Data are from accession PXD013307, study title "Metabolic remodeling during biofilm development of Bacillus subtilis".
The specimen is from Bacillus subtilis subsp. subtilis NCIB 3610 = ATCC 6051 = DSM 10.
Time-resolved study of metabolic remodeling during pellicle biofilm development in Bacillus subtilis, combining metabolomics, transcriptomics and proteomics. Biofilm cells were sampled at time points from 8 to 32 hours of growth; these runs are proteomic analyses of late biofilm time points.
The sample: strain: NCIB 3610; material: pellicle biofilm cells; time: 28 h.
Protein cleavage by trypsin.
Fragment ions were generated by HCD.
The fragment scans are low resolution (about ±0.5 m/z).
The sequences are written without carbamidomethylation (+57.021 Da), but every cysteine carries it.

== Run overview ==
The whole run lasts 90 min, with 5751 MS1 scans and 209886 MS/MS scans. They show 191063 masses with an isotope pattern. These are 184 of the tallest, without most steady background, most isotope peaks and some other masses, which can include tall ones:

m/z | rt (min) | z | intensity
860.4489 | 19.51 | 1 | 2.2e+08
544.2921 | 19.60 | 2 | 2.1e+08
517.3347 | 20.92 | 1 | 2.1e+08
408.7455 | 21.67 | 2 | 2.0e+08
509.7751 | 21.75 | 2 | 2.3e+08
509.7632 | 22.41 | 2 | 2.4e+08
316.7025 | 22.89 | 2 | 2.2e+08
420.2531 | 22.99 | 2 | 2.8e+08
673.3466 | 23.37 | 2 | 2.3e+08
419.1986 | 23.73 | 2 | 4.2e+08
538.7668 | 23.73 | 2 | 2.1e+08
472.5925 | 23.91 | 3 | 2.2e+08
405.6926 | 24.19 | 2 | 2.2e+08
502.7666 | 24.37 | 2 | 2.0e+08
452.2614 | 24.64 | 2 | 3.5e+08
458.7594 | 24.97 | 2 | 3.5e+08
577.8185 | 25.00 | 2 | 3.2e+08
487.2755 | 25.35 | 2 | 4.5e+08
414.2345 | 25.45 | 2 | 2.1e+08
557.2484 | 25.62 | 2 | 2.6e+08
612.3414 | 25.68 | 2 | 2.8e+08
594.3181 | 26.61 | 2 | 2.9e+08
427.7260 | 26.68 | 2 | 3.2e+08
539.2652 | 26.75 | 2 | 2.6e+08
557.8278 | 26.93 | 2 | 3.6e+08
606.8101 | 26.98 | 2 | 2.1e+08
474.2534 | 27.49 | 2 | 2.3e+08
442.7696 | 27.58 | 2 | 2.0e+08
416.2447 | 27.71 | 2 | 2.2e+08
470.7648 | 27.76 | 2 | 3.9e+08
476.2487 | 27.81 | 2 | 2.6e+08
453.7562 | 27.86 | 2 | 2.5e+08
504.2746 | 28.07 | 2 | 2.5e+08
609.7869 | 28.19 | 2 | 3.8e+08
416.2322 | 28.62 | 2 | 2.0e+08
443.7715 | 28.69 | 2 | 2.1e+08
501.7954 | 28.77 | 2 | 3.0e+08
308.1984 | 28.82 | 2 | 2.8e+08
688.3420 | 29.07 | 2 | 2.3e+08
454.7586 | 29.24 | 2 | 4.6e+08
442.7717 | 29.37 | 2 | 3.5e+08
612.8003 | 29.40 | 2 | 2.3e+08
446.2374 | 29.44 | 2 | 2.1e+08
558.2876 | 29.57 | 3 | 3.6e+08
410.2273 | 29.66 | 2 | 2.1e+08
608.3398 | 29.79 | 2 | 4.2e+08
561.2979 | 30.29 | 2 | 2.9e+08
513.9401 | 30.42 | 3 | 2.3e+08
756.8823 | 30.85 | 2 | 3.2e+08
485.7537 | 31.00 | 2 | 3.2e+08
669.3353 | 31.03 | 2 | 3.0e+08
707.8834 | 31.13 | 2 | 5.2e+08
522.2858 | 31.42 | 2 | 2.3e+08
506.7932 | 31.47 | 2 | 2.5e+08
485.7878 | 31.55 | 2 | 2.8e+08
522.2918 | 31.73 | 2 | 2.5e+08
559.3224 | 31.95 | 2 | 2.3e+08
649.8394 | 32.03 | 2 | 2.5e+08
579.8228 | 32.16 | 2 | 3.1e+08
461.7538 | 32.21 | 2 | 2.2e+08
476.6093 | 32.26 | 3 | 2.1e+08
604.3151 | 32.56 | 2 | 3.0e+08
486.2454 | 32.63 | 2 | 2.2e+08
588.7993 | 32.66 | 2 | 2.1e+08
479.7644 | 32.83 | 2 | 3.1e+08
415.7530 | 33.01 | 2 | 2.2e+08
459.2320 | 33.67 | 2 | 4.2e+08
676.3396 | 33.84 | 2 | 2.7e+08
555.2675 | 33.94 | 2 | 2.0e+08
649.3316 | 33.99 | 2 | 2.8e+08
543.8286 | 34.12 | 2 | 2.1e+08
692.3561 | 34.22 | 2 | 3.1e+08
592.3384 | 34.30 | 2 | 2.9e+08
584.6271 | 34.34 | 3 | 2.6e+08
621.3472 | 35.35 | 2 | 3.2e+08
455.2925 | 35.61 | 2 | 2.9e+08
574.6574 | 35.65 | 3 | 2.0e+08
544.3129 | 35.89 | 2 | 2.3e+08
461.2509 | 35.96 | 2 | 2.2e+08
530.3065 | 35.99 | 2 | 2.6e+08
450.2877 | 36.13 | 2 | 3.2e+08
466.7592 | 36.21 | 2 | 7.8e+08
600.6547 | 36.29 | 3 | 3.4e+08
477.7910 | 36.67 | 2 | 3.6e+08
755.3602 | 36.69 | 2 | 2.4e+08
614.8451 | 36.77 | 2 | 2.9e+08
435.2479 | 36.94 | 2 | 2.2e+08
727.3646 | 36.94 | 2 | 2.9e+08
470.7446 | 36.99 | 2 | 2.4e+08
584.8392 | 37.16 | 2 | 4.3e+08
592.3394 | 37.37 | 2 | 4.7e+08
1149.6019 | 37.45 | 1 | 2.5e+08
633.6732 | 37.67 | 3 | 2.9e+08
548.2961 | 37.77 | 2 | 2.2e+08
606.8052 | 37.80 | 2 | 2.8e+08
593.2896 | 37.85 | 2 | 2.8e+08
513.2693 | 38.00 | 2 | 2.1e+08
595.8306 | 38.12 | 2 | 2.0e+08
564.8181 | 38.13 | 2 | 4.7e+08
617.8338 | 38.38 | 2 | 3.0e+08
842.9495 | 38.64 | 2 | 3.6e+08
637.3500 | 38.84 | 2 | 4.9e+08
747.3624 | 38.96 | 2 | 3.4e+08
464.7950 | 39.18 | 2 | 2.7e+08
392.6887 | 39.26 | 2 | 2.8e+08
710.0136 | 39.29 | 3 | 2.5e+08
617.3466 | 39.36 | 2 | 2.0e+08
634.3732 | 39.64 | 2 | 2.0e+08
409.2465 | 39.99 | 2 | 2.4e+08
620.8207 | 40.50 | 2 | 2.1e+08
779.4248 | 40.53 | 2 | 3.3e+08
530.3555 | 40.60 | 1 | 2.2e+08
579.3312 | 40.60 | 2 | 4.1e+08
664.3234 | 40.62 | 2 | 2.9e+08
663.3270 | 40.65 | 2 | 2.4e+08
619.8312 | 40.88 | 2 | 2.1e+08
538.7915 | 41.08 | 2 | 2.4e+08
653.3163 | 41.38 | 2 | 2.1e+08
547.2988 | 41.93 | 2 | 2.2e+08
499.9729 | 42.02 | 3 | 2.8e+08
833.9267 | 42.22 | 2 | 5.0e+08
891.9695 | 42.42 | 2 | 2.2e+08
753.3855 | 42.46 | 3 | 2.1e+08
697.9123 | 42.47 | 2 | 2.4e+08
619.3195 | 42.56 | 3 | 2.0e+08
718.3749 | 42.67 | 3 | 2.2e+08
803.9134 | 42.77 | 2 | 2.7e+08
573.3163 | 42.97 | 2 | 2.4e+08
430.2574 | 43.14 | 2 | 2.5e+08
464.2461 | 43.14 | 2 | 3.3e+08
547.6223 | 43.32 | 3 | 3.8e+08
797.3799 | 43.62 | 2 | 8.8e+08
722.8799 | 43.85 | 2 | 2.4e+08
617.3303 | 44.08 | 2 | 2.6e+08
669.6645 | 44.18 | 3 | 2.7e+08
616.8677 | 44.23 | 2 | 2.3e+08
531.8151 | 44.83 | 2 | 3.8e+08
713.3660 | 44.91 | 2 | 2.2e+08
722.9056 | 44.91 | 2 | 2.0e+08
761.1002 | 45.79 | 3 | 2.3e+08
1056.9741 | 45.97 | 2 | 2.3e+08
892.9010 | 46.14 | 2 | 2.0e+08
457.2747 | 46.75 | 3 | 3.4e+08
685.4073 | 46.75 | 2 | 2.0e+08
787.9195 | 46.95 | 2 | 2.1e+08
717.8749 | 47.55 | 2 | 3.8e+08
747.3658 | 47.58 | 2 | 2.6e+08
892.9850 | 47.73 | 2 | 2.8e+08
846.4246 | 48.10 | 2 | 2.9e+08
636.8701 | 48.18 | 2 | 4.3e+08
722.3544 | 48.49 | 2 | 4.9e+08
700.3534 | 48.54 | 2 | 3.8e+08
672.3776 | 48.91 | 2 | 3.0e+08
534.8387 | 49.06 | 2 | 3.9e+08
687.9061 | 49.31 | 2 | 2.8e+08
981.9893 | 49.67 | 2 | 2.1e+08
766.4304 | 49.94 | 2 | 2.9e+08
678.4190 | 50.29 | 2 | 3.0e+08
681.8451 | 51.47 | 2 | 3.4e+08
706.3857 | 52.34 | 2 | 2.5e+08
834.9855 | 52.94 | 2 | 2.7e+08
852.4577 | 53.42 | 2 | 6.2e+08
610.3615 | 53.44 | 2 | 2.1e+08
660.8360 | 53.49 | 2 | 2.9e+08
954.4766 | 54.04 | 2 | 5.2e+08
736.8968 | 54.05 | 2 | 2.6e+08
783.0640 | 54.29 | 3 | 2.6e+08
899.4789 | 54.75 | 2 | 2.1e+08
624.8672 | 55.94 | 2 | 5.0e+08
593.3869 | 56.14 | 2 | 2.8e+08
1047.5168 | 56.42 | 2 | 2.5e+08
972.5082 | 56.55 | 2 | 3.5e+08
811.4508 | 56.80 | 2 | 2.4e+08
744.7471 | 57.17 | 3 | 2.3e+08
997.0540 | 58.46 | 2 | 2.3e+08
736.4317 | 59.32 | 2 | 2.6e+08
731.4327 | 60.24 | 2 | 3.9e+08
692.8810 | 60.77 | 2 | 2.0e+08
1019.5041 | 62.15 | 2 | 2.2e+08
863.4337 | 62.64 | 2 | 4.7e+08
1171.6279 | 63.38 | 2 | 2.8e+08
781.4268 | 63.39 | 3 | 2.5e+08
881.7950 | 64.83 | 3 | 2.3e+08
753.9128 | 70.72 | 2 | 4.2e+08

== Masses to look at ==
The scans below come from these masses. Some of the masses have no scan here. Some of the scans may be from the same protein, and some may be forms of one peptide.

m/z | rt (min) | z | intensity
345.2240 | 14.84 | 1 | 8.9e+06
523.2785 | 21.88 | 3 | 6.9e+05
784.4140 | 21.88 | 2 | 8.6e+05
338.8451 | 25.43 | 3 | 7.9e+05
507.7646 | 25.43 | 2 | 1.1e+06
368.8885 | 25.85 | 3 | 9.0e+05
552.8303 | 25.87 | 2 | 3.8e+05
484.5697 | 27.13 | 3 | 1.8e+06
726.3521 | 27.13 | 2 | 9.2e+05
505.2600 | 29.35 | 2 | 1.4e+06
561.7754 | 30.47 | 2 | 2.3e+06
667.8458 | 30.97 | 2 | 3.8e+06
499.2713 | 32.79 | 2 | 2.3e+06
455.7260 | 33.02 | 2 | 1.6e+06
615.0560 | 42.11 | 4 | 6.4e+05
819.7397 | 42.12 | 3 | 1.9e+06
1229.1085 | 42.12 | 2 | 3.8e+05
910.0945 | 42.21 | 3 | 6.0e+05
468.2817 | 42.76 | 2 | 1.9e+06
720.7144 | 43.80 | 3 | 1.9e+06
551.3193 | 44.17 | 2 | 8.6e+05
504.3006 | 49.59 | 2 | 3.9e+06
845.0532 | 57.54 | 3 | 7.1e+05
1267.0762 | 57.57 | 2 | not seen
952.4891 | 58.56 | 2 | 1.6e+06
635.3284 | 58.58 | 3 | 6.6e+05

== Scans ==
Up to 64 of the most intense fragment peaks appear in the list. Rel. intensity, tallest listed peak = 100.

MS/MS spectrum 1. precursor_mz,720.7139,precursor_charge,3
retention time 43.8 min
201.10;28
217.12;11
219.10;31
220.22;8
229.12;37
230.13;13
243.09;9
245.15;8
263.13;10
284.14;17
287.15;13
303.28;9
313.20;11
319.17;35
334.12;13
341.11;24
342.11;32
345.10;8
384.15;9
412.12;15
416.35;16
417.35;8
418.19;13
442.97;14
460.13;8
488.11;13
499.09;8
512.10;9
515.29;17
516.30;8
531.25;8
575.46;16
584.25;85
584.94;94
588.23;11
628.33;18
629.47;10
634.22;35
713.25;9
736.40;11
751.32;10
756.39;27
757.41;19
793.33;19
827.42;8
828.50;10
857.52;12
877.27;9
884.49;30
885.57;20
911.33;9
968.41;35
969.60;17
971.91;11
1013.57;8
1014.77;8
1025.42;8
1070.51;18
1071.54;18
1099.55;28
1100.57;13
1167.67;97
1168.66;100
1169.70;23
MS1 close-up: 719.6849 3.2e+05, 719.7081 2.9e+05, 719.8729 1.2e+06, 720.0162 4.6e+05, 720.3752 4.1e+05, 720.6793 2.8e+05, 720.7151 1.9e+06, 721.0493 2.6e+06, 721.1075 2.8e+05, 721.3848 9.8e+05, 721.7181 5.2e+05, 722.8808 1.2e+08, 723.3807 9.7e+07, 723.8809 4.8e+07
Assigned peaks:
y2+ 303.28
y3+ 416.35
y4+ 515.29
y5+ 628.33
y7+ 756.39
y8+ 827.42
y9+ 884.49
y10+ 1013.57
y11+ 1070.51
y12+ 1167.67
y12++ 584.25
y13++ 634.22
y15++ 736.40
y16++ 793.33
y17++ 828.50
y20++ 971.91
b2+ 219.10
b3+ 334.12
b2-H2O+ 201.10
b5-NH3+ 488.11
b9-NH3+ 877.27
y9+ isotope 885.57
Best hit: AFDNGANGFVPGEGAGALVLKR - confident
From: Polyketide synthase PksL (pksL, Q05470)

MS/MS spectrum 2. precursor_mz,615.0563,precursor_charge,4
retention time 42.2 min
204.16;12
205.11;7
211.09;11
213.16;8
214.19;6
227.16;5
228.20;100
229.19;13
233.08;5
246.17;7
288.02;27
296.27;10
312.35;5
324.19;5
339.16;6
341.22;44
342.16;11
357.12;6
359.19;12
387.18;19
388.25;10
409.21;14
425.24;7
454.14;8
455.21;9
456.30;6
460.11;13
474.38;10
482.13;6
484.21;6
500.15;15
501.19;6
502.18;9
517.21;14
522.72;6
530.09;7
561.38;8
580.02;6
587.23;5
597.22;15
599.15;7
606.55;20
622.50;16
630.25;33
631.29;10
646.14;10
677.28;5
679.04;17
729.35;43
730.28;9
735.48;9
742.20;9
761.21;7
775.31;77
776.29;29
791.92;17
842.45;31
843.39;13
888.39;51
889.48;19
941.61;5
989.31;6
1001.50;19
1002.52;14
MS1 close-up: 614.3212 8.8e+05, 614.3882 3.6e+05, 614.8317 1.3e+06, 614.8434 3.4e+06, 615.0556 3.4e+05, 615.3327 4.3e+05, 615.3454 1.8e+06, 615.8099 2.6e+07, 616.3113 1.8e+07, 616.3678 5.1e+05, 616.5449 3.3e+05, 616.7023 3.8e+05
Assigned peaks:
y2+ 204.16
y5+ 561.38
b4+ 387.18
b5+ 502.18
b11++ 622.50
b12++ 679.04
b13++ 735.48
b14++ 791.92
b5-H2O+ 484.21
a3+ 288.02
a4+ 359.19
a6+ 630.25
Best hit: DAEADRDHIYGIIIGSGINQDGK - confident
From: Polyketide synthase PksL (pksL, Q05470)

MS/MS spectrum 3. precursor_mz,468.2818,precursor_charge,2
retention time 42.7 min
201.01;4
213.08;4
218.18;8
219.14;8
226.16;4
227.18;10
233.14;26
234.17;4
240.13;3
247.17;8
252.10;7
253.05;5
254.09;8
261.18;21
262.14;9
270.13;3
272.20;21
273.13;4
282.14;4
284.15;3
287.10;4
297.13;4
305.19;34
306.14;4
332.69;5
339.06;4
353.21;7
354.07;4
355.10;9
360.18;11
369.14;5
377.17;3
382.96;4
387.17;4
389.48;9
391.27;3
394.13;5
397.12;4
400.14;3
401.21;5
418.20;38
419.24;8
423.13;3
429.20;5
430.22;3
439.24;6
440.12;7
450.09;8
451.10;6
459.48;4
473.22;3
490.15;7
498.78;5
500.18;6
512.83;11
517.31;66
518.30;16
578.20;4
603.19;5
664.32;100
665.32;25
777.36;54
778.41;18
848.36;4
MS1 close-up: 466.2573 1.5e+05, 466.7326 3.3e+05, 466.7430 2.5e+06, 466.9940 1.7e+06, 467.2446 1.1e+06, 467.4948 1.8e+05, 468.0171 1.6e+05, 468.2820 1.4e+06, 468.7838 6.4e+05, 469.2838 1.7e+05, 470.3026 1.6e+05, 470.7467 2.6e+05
Assigned peaks:
y2+ 218.18
y3+ 305.19
y4+ 418.20
y5+ 517.31
y6+ 664.32
y7+ 777.36
y7++ 389.48
b3+ 272.20
b4+ 419.24
b5+ 518.30
b3-H2O+ 254.09
a4+ 391.27
y6+ isotope 665.32
y7+ isotope 778.41
Best hit: SALFVLSAK - confident
From: Polyketide synthase PksL (pksL, Q05470)

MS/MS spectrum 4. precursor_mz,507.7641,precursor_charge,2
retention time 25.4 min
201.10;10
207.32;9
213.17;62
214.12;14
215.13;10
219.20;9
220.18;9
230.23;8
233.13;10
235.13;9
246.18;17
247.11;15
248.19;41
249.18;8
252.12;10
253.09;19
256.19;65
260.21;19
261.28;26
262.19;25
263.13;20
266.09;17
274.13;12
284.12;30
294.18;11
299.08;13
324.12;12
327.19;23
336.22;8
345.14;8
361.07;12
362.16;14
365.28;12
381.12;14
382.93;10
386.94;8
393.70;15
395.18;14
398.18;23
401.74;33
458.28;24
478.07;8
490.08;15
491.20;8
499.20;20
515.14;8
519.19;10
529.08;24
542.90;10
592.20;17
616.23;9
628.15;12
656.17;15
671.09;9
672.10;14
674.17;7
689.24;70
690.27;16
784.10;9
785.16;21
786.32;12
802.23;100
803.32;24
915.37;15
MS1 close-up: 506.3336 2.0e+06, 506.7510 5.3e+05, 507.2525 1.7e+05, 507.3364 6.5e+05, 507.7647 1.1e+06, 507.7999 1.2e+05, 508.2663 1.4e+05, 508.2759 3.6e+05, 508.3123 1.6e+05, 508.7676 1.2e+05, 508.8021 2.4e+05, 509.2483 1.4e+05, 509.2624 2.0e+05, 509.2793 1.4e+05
Assigned peaks:
y2+ 284.12
y3+ 398.18
y4+ 529.08
y5+ 689.24
y5++ 345.14
y6+ 802.23
y6++ 401.74
y7+ 915.37
b2+ 213.17
y2-H2O+ 266.09
y3-NH3+ 381.12
y7++ or a4+ 458.28
y5+ isotope 690.27
y6+ isotope 803.32
Best hit: VLLCMNHK - confident
From: Polyketide synthase PksL (pksL, Q05470)

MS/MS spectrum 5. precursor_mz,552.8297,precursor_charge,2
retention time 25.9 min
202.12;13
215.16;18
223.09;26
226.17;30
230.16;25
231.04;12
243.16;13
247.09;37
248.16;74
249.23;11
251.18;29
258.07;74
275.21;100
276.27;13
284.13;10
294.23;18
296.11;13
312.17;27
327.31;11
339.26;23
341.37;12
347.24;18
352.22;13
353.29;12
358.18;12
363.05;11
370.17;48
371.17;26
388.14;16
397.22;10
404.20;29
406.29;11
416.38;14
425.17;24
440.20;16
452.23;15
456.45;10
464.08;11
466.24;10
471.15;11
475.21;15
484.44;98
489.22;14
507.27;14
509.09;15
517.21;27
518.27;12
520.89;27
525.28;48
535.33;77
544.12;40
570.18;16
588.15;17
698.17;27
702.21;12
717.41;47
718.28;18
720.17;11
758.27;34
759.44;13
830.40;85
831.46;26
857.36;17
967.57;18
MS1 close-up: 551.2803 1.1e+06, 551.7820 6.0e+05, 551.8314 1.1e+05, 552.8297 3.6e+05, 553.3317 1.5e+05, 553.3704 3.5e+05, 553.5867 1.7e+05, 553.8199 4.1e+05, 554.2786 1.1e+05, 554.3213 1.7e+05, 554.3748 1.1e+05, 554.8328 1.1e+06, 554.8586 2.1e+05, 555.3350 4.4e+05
Assigned peaks:
y2+ 248.16
y3+ 347.24
y4+ 404.20
y5+ 517.21
y7+ 717.41
y8+ 830.40
y9+ 967.57
y9++ 484.44
b2+ 275.21
b3+ 388.14
b4+ 489.22
b5+ 588.15
b7+ 758.27
b8+ 857.36
b3-H2O+ 370.17
b4-H2O+ 471.15
b5-H2O+ 570.18
a2+ 247.09
parent-H2O++ 544.12
y5+ isotope 518.27
y7+ isotope 718.28
b7+ isotope 759.44
y8+ isotope 831.46
Best hit: HHLTVLGVTK - confident
From: Polyketide synthase PksL (pksL, Q05470)

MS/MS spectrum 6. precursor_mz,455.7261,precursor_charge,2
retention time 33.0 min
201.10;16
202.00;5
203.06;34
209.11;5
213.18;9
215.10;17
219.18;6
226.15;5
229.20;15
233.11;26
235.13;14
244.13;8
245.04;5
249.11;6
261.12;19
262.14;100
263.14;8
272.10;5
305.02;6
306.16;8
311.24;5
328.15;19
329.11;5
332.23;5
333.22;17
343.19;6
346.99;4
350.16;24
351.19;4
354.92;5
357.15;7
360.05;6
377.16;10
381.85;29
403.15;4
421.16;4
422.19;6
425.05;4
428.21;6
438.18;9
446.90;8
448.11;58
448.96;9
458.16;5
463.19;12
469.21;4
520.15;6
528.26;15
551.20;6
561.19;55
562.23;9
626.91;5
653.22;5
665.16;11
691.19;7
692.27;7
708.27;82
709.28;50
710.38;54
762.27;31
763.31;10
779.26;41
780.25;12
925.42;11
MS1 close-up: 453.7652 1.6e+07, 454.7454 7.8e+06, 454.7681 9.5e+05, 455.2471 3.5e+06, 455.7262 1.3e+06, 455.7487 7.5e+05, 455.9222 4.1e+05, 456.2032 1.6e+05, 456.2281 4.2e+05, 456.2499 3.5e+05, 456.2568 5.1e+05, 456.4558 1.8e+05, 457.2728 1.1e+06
Assigned peaks:
y2+ 262.14
y3+ 377.16
y4+ 448.11
y5+ 561.19
y6+ 708.27
y7+ 779.26
b2+ 203.06
b3+ 350.16
b4+ 463.19
y2-H2O+ 244.13
y3-NH3+ 360.05
b3-H2O+ 332.23
b3+ isotope 351.19
y4+ isotope 448.96
y5+ isotope 562.23
y7+ isotope 780.25
Best hit: MAFLADSR - confident
From: Polyketide synthase PksL (pksL, Q05470)

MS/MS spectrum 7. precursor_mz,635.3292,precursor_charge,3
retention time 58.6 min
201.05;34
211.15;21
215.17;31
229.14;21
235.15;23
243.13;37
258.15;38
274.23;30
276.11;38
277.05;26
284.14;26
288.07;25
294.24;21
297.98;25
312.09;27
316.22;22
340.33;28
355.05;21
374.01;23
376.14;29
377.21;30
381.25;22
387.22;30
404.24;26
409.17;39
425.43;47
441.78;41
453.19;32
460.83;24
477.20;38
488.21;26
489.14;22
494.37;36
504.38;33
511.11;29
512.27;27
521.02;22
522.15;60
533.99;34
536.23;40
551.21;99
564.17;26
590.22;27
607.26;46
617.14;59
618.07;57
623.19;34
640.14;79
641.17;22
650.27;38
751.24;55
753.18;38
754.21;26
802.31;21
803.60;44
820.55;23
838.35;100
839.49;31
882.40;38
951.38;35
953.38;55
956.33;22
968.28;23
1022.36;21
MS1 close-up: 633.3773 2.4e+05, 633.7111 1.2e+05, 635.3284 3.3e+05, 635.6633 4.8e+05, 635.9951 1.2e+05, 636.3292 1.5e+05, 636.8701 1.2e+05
Assigned peaks:
y2+ 276.11
y3+ 404.24
y4+ 551.21
y5+ 650.27
y6+ 751.24
y6++ 376.14
y7+ 838.35
y8+ 951.38
y9+ 1022.36
y14++ 802.31
b5+ 511.11
b6+ 640.14
b8+ 882.40
b8++ 441.78
b9+ 953.38
b9++ 477.20
b10++ 533.99
b6+ isotope 641.17
y7+ isotope 839.49
Best hit: QGDPIELEALSTVFQEK - confident
From: Polyketide synthase PksL (pksL, Q05470)

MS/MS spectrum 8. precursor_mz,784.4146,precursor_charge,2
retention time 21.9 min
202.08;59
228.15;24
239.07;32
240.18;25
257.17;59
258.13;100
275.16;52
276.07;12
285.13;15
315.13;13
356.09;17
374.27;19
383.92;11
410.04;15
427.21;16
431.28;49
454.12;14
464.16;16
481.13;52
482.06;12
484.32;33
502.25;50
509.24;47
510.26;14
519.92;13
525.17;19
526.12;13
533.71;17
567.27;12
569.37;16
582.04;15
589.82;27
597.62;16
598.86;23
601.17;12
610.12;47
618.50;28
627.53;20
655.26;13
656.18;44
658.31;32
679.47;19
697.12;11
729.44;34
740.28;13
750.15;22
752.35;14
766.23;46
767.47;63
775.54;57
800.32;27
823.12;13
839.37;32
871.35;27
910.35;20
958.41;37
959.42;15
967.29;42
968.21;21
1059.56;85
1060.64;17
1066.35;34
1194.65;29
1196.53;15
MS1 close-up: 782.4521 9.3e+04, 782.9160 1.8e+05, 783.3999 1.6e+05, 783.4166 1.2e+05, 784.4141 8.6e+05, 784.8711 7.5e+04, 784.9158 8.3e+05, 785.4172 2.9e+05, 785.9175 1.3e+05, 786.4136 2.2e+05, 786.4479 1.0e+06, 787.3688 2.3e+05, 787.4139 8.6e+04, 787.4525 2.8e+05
Assigned peaks:
y2+ 275.16
y3+ 374.27
y4+ 431.28
y5+ 502.25
y7+ 658.31
y8+ 729.44
y9+ 800.32
y10+ 871.35
y11+ 958.41
y12+ 1059.56
y13+ 1196.53
y13++ 598.86
y14++ 627.53
b2+ 202.08
b3+ 315.13
b5+ 509.24
b6+ 610.12
b9+ 839.37
b10+ 910.35
b11+ 967.29
b12+ 1066.35
b12++ 533.71
b13++ 569.37
b14+ 1194.65
y2-H2O+ 257.17
y2-NH3+ 258.13
b11++ or y5-H2O+ 484.32
parent-H2O++ 775.54
b5+ isotope 510.26
y11+ isotope 959.42
b11+ isotope 968.21
y12+ isotope 1060.64
Best hit: SNIGHTSAAAGVAGVQK - confident
From: Polyketide synthase PksL (pksL, Q05470)

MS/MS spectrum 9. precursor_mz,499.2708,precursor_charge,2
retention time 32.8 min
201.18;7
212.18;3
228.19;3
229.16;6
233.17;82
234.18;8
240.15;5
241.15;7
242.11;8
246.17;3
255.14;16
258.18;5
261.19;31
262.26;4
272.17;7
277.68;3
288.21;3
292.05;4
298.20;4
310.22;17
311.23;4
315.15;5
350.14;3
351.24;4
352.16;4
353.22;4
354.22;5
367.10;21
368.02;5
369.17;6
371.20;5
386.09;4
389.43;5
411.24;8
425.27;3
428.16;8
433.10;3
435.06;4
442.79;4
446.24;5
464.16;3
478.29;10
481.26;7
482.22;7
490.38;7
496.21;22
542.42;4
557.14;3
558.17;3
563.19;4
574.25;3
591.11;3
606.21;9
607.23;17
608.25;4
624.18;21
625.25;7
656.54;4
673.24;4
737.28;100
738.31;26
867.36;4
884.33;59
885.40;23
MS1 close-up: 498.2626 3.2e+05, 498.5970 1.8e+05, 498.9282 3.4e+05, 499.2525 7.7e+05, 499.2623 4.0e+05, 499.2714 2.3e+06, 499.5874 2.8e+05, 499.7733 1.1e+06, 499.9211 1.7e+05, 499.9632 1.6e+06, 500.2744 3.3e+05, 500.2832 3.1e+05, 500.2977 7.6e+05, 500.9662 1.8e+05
Assigned peaks:
y2+ 310.22
y3+ 367.10
y4+ 496.21
y5+ 624.18
y6+ 737.28
y7+ 884.33
b2+ 261.19
y2-H2O+ 292.05
y3-NH3+ 350.14
y5-H2O+ 606.21
y5-NH3+ 607.23
y7-NH3+ 867.36
a2+ 233.17
y3+ isotope 368.02
y5-NH3+ isotope 608.25
y5+ isotope 625.25
y6+ isotope 738.31
y7+ isotope 885.40
Best hit: IFLQEGYK - probable
From: Polyketide synthase PksL (pksL, Q05470)

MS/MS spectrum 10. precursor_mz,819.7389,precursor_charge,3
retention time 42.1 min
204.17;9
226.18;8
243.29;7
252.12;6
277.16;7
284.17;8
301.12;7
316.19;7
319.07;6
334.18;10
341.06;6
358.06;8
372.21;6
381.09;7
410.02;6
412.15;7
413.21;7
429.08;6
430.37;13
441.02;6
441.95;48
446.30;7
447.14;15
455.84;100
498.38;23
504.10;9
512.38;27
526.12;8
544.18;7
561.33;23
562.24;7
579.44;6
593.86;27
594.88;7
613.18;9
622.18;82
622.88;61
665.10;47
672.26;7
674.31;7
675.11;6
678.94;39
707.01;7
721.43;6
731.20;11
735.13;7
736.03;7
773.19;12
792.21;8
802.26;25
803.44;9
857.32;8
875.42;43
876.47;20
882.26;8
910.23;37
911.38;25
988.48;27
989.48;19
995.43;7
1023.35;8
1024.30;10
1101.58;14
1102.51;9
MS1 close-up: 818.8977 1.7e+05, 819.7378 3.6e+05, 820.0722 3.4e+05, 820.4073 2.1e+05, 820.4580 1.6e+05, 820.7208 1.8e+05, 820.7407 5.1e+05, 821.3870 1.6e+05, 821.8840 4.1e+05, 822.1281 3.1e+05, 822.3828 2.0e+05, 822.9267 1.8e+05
Same neutral mass as scan 2, at another charge and at about the same time. Recurring here: scan 2's b11++, b12++, b14++, y2+ and y5+.
Assigned peaks:
y2+ 204.17
y3+ 319.07
y4+ 447.14
y5+ 561.33
y6+ 674.31
y7+ 731.20
y9+ 875.42
y10+ 988.48
y11+ 1101.58
b3+ 316.19
b7+ 773.19
b8+ 910.23
b8++ 455.84
b9+ 1023.35
b9++ 512.38
b10++ 593.86
b11++ 622.18
b12++ 678.94
b14++ 792.21
y3-H2O+ 301.12
y5-NH3+ 544.18
y9-H2O+ 857.32
b11-H2O++ 613.18
a9+ 995.43
y5+ isotope 562.24
y9+ isotope 876.47
b8+ isotope 911.38
y10+ isotope 989.48
y11+ isotope 1102.51
Best hit: DAEADRDHIYGIIIGSGINQDGK - confident
From: Polyketide synthase PksL (pksL, Q05470)

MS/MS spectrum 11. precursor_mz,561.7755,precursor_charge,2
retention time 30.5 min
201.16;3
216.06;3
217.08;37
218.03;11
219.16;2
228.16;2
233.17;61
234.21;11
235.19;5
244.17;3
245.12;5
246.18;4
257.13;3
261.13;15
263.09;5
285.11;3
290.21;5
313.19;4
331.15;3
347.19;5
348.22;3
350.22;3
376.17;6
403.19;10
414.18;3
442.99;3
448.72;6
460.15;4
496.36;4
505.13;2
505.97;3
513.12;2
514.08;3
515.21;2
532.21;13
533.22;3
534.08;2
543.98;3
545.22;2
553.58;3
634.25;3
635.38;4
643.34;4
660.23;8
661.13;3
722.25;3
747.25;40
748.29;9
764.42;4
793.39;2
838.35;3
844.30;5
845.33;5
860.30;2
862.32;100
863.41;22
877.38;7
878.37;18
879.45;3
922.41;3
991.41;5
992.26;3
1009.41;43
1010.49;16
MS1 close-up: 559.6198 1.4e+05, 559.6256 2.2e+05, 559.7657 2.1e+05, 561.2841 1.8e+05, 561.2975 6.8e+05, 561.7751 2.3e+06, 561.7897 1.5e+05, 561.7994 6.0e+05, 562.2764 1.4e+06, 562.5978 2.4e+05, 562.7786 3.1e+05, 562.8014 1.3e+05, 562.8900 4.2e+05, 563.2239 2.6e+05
Assigned peaks:
y2+ 290.21
y3+ 403.19
y4+ 532.21
y5+ 660.23
y6+ 747.25
y7+ 862.32
y8+ 1009.41
b2+ 261.13
b3+ 376.17
y5-NH3+ 643.34
y7-H2O+ 844.30
y7-NH3+ 845.33
y8-H2O+ 991.41
a2+ 233.17
y4+ isotope 533.22
y5+ isotope 661.13
y6+ isotope 748.29
y7+ isotope 863.41
y8-H2O+ isotope 992.26
y8+ isotope 1010.49
Best hit: IFDSQELDR - confident
From: Polyketide synthase PksL (pksL, Q05470)

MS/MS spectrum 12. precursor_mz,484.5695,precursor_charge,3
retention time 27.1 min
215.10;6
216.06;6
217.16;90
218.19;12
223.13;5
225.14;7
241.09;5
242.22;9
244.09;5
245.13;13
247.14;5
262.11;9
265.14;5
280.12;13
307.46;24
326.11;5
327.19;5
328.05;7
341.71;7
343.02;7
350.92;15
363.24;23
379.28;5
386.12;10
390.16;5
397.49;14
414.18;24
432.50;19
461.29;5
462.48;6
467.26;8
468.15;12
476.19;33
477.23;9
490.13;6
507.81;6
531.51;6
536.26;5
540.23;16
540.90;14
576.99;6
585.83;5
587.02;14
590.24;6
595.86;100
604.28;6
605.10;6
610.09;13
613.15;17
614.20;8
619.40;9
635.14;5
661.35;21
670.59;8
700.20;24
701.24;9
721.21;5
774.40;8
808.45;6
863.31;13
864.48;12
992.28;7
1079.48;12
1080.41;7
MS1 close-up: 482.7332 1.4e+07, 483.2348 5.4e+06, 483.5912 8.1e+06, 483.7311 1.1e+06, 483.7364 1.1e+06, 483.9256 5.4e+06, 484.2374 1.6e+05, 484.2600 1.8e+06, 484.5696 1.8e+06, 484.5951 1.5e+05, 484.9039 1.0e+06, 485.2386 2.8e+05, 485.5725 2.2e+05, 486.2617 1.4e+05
Assigned peaks:
y2+ 262.11
y3+ 363.24
y4+ 476.19
y5+ 613.15
y6+ 700.20
y6++ 350.92
y7+ 863.31
y7++ 432.50
y8+ 992.28
y9+ 1079.48
y9++ 540.23
y10++ 604.28
b2+ 245.13
b10++ 595.86
y2-H2O+ 244.09
a2+ 217.16
y4+ isotope 477.23
y5+ isotope 614.20
y6+ isotope 701.24
y9+ isotope 1080.41
Best hit: MLQSEYSHLTSR - confident
From: Polyketide synthase PksL (pksL, Q05470)

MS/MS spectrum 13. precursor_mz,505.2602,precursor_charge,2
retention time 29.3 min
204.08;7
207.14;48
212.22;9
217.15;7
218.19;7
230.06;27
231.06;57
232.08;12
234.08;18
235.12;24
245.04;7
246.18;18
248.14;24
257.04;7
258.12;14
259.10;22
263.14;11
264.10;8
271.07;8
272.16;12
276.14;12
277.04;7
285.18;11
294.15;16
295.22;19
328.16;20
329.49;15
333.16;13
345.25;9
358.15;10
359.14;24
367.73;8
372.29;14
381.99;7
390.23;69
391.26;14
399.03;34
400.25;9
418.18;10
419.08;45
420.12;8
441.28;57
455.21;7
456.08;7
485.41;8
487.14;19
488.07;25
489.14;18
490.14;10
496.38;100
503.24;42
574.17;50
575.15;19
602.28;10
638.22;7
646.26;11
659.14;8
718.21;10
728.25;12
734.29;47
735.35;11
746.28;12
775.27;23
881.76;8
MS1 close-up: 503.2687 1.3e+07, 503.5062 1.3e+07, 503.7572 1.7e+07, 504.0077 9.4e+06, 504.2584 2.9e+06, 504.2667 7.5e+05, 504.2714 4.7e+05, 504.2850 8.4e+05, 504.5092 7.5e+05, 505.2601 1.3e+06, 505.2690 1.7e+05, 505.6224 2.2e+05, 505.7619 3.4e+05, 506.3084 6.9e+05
Assigned peaks:
y2+ 246.18
y3+ 333.16
y4+ 390.23
y5+ 503.24
y6+ 574.17
y7+ 734.29
y7++ 367.73
y8++ 441.28
b2+ 276.14
y5-H2O+ 485.41
b2-H2O+ 258.12
b2-NH3+ 259.10
b3-H2O+ 418.18
b3-NH3+ 419.08
b5-H2O+ 602.28
b6-H2O+ 659.14
b7-H2O+ 746.28
a2+ 248.14
parent-H2O++ 496.38
y4+ isotope 391.26
b3-NH3+ isotope 420.12
y6+ isotope 575.15
y7+ isotope 735.35
Best hit: QFCAIGSVK - confident
From: Polyketide synthase PksL (pksL, Q05470) (or a close relative)

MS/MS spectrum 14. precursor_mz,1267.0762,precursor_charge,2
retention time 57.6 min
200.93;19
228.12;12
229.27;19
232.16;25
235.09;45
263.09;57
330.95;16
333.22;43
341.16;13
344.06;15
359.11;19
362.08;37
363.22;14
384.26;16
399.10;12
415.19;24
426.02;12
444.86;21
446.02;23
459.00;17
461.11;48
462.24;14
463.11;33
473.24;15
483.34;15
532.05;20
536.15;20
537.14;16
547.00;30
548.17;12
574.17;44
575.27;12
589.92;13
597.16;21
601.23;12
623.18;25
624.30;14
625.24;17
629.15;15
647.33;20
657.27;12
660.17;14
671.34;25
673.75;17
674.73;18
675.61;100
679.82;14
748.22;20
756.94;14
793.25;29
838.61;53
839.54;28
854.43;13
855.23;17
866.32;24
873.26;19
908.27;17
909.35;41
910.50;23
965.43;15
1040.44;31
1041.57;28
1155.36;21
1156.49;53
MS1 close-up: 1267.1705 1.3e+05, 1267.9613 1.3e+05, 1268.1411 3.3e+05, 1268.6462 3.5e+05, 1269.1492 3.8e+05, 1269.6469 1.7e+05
Assigned peaks:
y2+ 232.16
y3+ 333.22
y4+ 461.11
y5+ 574.17
y7+ 838.61
y8+ 909.35
y9+ 1040.44
y10+ 1155.36
y13++ 756.94
b2+ 263.09
b3+ 362.08
b4+ 463.11
b7+ 793.25
b8+ 908.27
y6-H2O+ 657.27
b3-H2O+ 344.06
b5-H2O+ 532.05
b6-NH3+ 647.33
a2+ 235.09
y4+ isotope 462.24
y5+ isotope 575.27
y7+ isotope 839.54
y8+ isotope 910.50
Best hit: DFVTSNEDIDLEDMAYTLQTGR - confident
From: Polyketide synthase PksL (pksL, Q05470)

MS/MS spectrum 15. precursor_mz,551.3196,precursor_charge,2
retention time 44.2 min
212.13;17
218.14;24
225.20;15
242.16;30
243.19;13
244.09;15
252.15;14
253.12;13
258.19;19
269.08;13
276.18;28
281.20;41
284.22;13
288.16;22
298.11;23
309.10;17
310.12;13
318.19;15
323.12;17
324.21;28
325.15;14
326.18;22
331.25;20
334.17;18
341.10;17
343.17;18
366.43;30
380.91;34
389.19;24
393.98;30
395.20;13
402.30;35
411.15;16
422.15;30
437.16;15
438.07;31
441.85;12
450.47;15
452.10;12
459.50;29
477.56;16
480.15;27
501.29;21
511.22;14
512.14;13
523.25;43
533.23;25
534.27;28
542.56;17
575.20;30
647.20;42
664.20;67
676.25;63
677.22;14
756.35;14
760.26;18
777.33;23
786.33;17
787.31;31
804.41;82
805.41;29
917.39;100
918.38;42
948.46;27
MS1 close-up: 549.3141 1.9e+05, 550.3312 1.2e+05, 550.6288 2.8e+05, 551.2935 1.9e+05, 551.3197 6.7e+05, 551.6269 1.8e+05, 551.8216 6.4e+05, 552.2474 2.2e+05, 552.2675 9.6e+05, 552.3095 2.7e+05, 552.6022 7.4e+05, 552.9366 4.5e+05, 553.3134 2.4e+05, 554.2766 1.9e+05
Assigned peaks:
y2+ 276.18
y3+ 389.19
y4+ 575.20
y4++ 288.16
y5+ 676.25
y6+ 804.41
y7+ 917.39
b3+ 298.11
y6-H2O+ 786.33
y5+ isotope 677.22
y6+ isotope 805.41
y7+ isotope 918.38
Best hit: ALLQTWIEK - confident
From: Polyketide synthase PksL (pksL, Q05470)

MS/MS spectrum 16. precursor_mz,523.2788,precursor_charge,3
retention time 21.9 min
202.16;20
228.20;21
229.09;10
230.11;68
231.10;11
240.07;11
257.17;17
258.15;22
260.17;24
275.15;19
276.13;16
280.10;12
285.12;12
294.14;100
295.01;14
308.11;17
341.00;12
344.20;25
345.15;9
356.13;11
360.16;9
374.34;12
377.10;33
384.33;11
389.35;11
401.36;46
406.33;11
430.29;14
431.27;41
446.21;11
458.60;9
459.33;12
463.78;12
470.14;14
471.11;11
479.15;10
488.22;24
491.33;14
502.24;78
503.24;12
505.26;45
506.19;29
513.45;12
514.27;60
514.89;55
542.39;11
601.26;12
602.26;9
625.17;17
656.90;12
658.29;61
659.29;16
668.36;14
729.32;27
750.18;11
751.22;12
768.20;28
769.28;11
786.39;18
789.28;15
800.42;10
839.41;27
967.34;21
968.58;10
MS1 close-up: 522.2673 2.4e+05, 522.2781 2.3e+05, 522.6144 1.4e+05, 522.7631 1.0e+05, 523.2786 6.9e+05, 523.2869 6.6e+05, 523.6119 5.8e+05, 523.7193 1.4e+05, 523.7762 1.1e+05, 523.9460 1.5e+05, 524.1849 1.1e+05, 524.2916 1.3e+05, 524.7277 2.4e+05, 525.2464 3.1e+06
The same neutral mass as scan 8, in a different charge state and at about the same time. The peaks in common include scan 8's b11+, y2+, y3+, y4+, y5+, y7+, y8+ and y9+.
Assigned peaks:
y2+ 275.15
y3+ 374.34
y4+ 431.27
y5+ 502.24
y6+ 601.26
y7+ 658.29
y8+ 729.32
y9+ 800.42
b2+ 202.16
b8+ 768.20
b9+ 839.41
b11+ 967.34
y5+ isotope 503.24
y7+ isotope 659.29
b8+ isotope 769.28
Best hit: SNIGHTSAAAGVAGVQK - confident
From: Polyketide synthase PksL (pksL, Q05470)

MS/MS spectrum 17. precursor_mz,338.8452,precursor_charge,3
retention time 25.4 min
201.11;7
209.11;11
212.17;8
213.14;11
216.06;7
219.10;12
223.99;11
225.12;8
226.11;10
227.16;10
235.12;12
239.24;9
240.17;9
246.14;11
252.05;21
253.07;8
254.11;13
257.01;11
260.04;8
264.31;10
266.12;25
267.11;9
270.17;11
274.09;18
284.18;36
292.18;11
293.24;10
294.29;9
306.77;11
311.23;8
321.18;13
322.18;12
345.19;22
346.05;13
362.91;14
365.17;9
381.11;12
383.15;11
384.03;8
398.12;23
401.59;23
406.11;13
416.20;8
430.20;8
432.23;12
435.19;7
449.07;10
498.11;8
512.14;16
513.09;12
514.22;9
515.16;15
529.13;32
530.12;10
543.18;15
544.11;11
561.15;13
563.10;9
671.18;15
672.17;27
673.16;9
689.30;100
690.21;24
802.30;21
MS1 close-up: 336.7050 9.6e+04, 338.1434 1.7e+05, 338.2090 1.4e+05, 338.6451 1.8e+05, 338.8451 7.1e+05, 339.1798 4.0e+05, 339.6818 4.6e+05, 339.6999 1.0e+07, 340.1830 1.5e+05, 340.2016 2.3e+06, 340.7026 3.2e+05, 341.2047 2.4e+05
The same neutral mass as scan 4, in a different charge state and at about the same time. The peaks in common include scan 4's b2+, y2+, y3+, y4+, y5+, y5++, y6+ and y6++.
Assigned peaks:
y2+ 284.18
y3+ 398.12
y4+ 529.13
y5+ 689.30
y5++ 345.19
y6+ 802.30
y6++ 401.59
b2+ 213.14
b7++ 435.19
y4+ isotope 530.12
y5+ isotope 690.21
Best hit: VLLCMNHK - confident
From: Polyketide synthase PksL (pksL, Q05470)

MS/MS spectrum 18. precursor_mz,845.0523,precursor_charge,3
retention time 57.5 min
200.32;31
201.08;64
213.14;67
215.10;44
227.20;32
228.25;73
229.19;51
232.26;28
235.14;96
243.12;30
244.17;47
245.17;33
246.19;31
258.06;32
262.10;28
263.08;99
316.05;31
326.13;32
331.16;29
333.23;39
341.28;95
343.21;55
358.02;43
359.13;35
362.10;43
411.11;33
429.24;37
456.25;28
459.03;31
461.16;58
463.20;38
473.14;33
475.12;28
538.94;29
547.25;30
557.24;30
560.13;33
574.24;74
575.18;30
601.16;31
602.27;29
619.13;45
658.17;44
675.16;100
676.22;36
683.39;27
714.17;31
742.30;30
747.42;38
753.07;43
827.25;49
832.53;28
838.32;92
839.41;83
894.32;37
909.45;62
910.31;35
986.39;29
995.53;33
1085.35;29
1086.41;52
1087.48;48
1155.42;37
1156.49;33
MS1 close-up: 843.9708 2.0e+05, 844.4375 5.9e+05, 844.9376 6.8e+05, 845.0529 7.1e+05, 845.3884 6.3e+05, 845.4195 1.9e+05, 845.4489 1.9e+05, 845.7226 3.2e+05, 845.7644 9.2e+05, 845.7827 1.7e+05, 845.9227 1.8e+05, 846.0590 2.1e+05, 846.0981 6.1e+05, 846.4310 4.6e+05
The same neutral mass as scan 14, in a different charge state and at about the same time. The peaks in common include that scan's b3+, b4+, y3+, y4+, y5+, y7+, y8+ and y10+.
Assigned peaks:
y3+ 333.23
y4+ 461.16
y5+ 574.24
y7+ 838.32
y8+ 909.45
y10+ 1155.42
y19++ 1086.41
b2+ 263.08
b3+ 362.10
b4+ 463.20
b13++ 747.42
a2+ 235.14
b4++ or y2+ 232.26
y5+ isotope 575.18
y8+ isotope 910.31
y10+ isotope 1156.49
Best hit: DFVTSNEDIDLEDMAYTLQTGR - confident
From: Polyketide synthase PksL (pksL, Q05470)

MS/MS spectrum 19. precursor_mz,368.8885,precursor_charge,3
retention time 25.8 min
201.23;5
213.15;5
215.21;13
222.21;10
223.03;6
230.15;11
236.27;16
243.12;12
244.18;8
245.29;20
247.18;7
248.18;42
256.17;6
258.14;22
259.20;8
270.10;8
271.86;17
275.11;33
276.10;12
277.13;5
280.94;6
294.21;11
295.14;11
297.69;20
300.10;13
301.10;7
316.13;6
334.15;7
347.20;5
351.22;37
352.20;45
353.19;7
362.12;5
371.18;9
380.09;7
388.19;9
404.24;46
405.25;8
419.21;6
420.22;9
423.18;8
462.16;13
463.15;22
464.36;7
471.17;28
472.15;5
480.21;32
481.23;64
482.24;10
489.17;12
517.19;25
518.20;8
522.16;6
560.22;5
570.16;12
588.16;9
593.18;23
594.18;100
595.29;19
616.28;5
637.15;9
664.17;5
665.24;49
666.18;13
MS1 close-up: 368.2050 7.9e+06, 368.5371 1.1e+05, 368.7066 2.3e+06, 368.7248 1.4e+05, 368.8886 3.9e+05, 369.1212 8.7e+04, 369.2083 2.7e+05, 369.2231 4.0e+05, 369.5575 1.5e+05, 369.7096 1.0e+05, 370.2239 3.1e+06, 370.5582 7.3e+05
Same neutral mass as scan 5, at another charge and at about the same time. The peaks in common include scan 5's b2+, b3+, b4+, y2+, y3+ and y4+.
Assigned peaks:
y2+ 248.18
y3+ 347.20
y4+ 404.24
b2+ 275.11
b3+ 388.19
b4+ 489.17
b4++ 245.29
b5++ 295.14
b6++ 351.22
b9++ 480.21
y2-H2O+ 230.15
a2+ 247.18
y4+ isotope 405.25
Best hit: HHLTVLGVTK - confident
From: Polyketide synthase PksL (pksL, Q05470)

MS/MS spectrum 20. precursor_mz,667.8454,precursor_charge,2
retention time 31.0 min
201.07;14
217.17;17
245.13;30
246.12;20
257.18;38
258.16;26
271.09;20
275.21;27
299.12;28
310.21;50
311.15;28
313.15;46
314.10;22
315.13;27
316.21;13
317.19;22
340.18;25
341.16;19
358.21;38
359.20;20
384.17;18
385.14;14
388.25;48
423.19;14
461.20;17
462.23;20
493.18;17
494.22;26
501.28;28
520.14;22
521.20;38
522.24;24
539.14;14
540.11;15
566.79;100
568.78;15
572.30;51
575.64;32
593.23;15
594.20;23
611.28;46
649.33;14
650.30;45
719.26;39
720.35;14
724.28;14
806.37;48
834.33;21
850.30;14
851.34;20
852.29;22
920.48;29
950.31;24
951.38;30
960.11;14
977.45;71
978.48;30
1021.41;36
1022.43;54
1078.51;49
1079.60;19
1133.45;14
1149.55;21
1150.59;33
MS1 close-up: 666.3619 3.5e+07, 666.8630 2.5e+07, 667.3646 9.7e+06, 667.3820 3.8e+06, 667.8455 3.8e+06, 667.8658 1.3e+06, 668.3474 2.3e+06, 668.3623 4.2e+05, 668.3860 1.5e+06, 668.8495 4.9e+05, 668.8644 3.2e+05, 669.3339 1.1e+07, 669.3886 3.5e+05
Assigned peaks:
y2+ 246.12
y3+ 317.19
y4+ 388.25
y5+ 501.28
y6+ 572.30
y7+ 719.26
y8+ 806.37
y9+ 920.48
y10+ 977.45
y11+ 1078.51
y12+ 1149.55
b3+ 257.18
b4+ 358.21
b9+ 834.33
y3-H2O+ 299.12
b4-H2O+ 340.18
y7+ isotope 720.35
y10+ isotope 978.48
y11+ isotope 1079.60
Best hit: ANATGNSFAIAAAR - confident
From: Polyketide synthase PksL (pksL, Q05470)

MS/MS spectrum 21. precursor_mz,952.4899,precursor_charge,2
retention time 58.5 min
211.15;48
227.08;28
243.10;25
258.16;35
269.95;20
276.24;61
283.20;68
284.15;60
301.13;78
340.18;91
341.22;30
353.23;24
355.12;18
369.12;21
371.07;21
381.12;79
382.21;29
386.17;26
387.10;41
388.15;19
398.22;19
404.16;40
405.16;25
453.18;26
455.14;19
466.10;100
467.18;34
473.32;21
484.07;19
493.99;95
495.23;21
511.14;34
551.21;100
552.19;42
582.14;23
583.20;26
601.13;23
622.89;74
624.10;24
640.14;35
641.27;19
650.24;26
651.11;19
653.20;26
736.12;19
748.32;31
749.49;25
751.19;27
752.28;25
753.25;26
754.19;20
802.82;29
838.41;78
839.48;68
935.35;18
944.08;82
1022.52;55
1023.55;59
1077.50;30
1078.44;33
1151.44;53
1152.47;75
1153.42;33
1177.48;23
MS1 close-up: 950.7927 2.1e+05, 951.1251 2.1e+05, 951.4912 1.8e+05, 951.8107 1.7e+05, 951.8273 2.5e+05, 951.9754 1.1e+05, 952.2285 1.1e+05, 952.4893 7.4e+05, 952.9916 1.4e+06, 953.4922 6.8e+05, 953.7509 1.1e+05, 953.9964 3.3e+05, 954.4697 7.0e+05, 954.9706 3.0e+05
Same neutral mass as scan 7, in a different charge state and at about the same time. The peaks in common include that scan's b6+, y2+, y3+, y4+, y5+, y6+, y7+ and y9+.
Assigned peaks:
y2+ 276.24
y3+ 404.16
y4+ 551.21
y5+ 650.24
y6+ 751.19
y7+ 838.41
y9+ 1022.52
y10+ 1151.44
b3+ 301.13
b4+ 398.22
b5+ 511.14
b6+ 640.14
b7+ 753.25
y3-H2O+ 386.17
b4-NH3+ 381.12
b7-NH3+ 736.12
b9-H2O+ 935.35
b4-NH3+ isotope 382.21
y4+ isotope 552.19
b6+ isotope 641.27
Best hit: QGDPIELEALSTVFQEK - confident
From: Polyketide synthase PksL (pksL, Q05470)

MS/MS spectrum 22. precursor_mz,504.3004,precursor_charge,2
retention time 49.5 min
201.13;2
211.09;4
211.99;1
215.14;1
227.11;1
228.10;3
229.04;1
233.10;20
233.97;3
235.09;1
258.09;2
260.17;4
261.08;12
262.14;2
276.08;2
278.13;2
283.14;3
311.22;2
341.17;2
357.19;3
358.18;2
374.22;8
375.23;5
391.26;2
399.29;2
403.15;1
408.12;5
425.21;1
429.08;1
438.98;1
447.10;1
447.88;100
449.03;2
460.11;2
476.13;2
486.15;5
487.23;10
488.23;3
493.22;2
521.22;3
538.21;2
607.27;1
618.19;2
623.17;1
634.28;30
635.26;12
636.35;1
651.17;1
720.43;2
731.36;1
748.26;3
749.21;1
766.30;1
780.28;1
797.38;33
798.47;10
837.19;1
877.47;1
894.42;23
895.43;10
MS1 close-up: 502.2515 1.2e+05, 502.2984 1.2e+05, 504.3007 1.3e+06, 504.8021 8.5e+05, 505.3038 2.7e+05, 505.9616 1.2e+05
Assigned peaks:
y2+ 260.17
y4+ 487.23
y6+ 797.38
y7+ 894.42
y7++ 447.88
b2+ 211.09
b4+ 521.22
b6+ 748.26
y3-NH3+ 357.19
a4+ 493.22
y5+ or b5+ 634.28
y4+ isotope 488.23
b6+ isotope 749.21
y6+ isotope 798.47
y7+ isotope 895.43
Best hit: IPYFLNLK - confident
From: Polyketide synthase PksL (pksL, Q05470)

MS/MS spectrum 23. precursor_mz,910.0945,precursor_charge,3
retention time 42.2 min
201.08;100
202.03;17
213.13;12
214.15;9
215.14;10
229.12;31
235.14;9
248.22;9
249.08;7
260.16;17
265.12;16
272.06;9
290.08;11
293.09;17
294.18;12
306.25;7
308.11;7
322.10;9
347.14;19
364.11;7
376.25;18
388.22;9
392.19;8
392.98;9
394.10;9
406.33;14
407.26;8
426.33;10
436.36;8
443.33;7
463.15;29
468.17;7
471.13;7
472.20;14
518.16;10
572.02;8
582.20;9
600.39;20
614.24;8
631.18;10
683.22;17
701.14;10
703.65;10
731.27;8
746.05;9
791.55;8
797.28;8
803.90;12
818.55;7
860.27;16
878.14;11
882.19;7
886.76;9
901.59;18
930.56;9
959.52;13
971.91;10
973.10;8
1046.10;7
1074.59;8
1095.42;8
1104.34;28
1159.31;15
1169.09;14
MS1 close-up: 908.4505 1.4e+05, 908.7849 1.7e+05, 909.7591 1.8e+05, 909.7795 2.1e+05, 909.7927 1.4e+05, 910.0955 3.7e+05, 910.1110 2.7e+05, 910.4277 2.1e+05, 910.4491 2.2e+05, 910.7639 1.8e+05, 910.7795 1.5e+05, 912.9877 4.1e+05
Assigned peaks:
y2+ 248.22
y4+ 406.33
y5+ 463.15
y6+ 600.39
y7+ 731.27
y8+ 860.27
y9+ 959.52
y15++ 818.55
y18++ 971.91
y20++ 1104.34
b2+ 229.12
b3+ 392.19
b12++ 703.65
y4-H2O+ 388.22
b9-H2O+ 1074.59
a2+ 201.08
a3+ 364.11
Best hit: DIYETYGIHPESISYVEMHGTGTK via the M+1 peak - confident
From: Polyketide synthase PksL (pksL, Q05470)

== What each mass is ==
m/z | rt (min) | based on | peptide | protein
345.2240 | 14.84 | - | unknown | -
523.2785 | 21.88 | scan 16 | SNIGHTSAAAGVAGVQK | pksL
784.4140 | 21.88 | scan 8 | SNIGHTSAAAGVAGVQK | pksL
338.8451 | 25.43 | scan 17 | VLLCMNHK | pksL
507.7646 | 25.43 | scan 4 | VLLCMNHK | pksL
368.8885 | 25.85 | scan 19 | HHLTVLGVTK | pksL
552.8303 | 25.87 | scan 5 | HHLTVLGVTK | pksL
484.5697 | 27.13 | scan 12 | MLQSEYSHLTSR | pksL
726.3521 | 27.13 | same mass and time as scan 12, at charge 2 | MLQSEYSHLTSR | pksL
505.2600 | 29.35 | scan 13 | QFCAIGSVK | pksL (or a close relative)
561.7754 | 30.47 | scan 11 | IFDSQELDR | pksL
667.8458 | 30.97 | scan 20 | ANATGNSFAIAAAR | pksL
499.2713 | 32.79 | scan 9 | IFLQEGYK | pksL
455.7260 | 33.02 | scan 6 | MAFLADSR | pksL
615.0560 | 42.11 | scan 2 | DAEADRDHIYGIIIGSGINQDGK | pksL
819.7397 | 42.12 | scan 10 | DAEADRDHIYGIIIGSGINQDGK | pksL
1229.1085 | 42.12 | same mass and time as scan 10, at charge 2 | DAEADRDHIYGIIIGSGINQDGK | pksL
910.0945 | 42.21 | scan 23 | DIYETYGIHPESISYVEMHGTGTK via the M+1 peak | pksL
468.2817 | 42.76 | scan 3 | SALFVLSAK | pksL
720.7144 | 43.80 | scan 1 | AFDNGANGFVPGEGAGALVLKR | pksL
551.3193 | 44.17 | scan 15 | ALLQTWIEK | pksL
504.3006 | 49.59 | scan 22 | IPYFLNLK | pksL
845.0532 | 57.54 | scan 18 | DFVTSNEDIDLEDMAYTLQTGR | pksL
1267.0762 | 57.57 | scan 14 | DFVTSNEDIDLEDMAYTLQTGR | pksL
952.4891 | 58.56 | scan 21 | QGDPIELEALSTVFQEK | pksL
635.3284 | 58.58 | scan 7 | QGDPIELEALSTVFQEK | pksL

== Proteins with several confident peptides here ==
- Scans 1, 2, 3, 4, 5, 6, 7, 8, 9, 10, 11, 12, 13, 14, 15, 16, 17, 18, 19, 20, 21, 22 and 23: 17 peptides of Polyketide synthase PksL (pksL, Q05470). These scans cover residues 2964-2971, 3009-3030, 3093-3114, 3117-3139, 3157-3197, 3202-3235, 3310-3318, 3332-3353, 3360-3367, 3409-3417, 3530-3538, 3582-3591 and 3614-3625 of its 4538 residues. 1 of the peptides could also come from a close relative.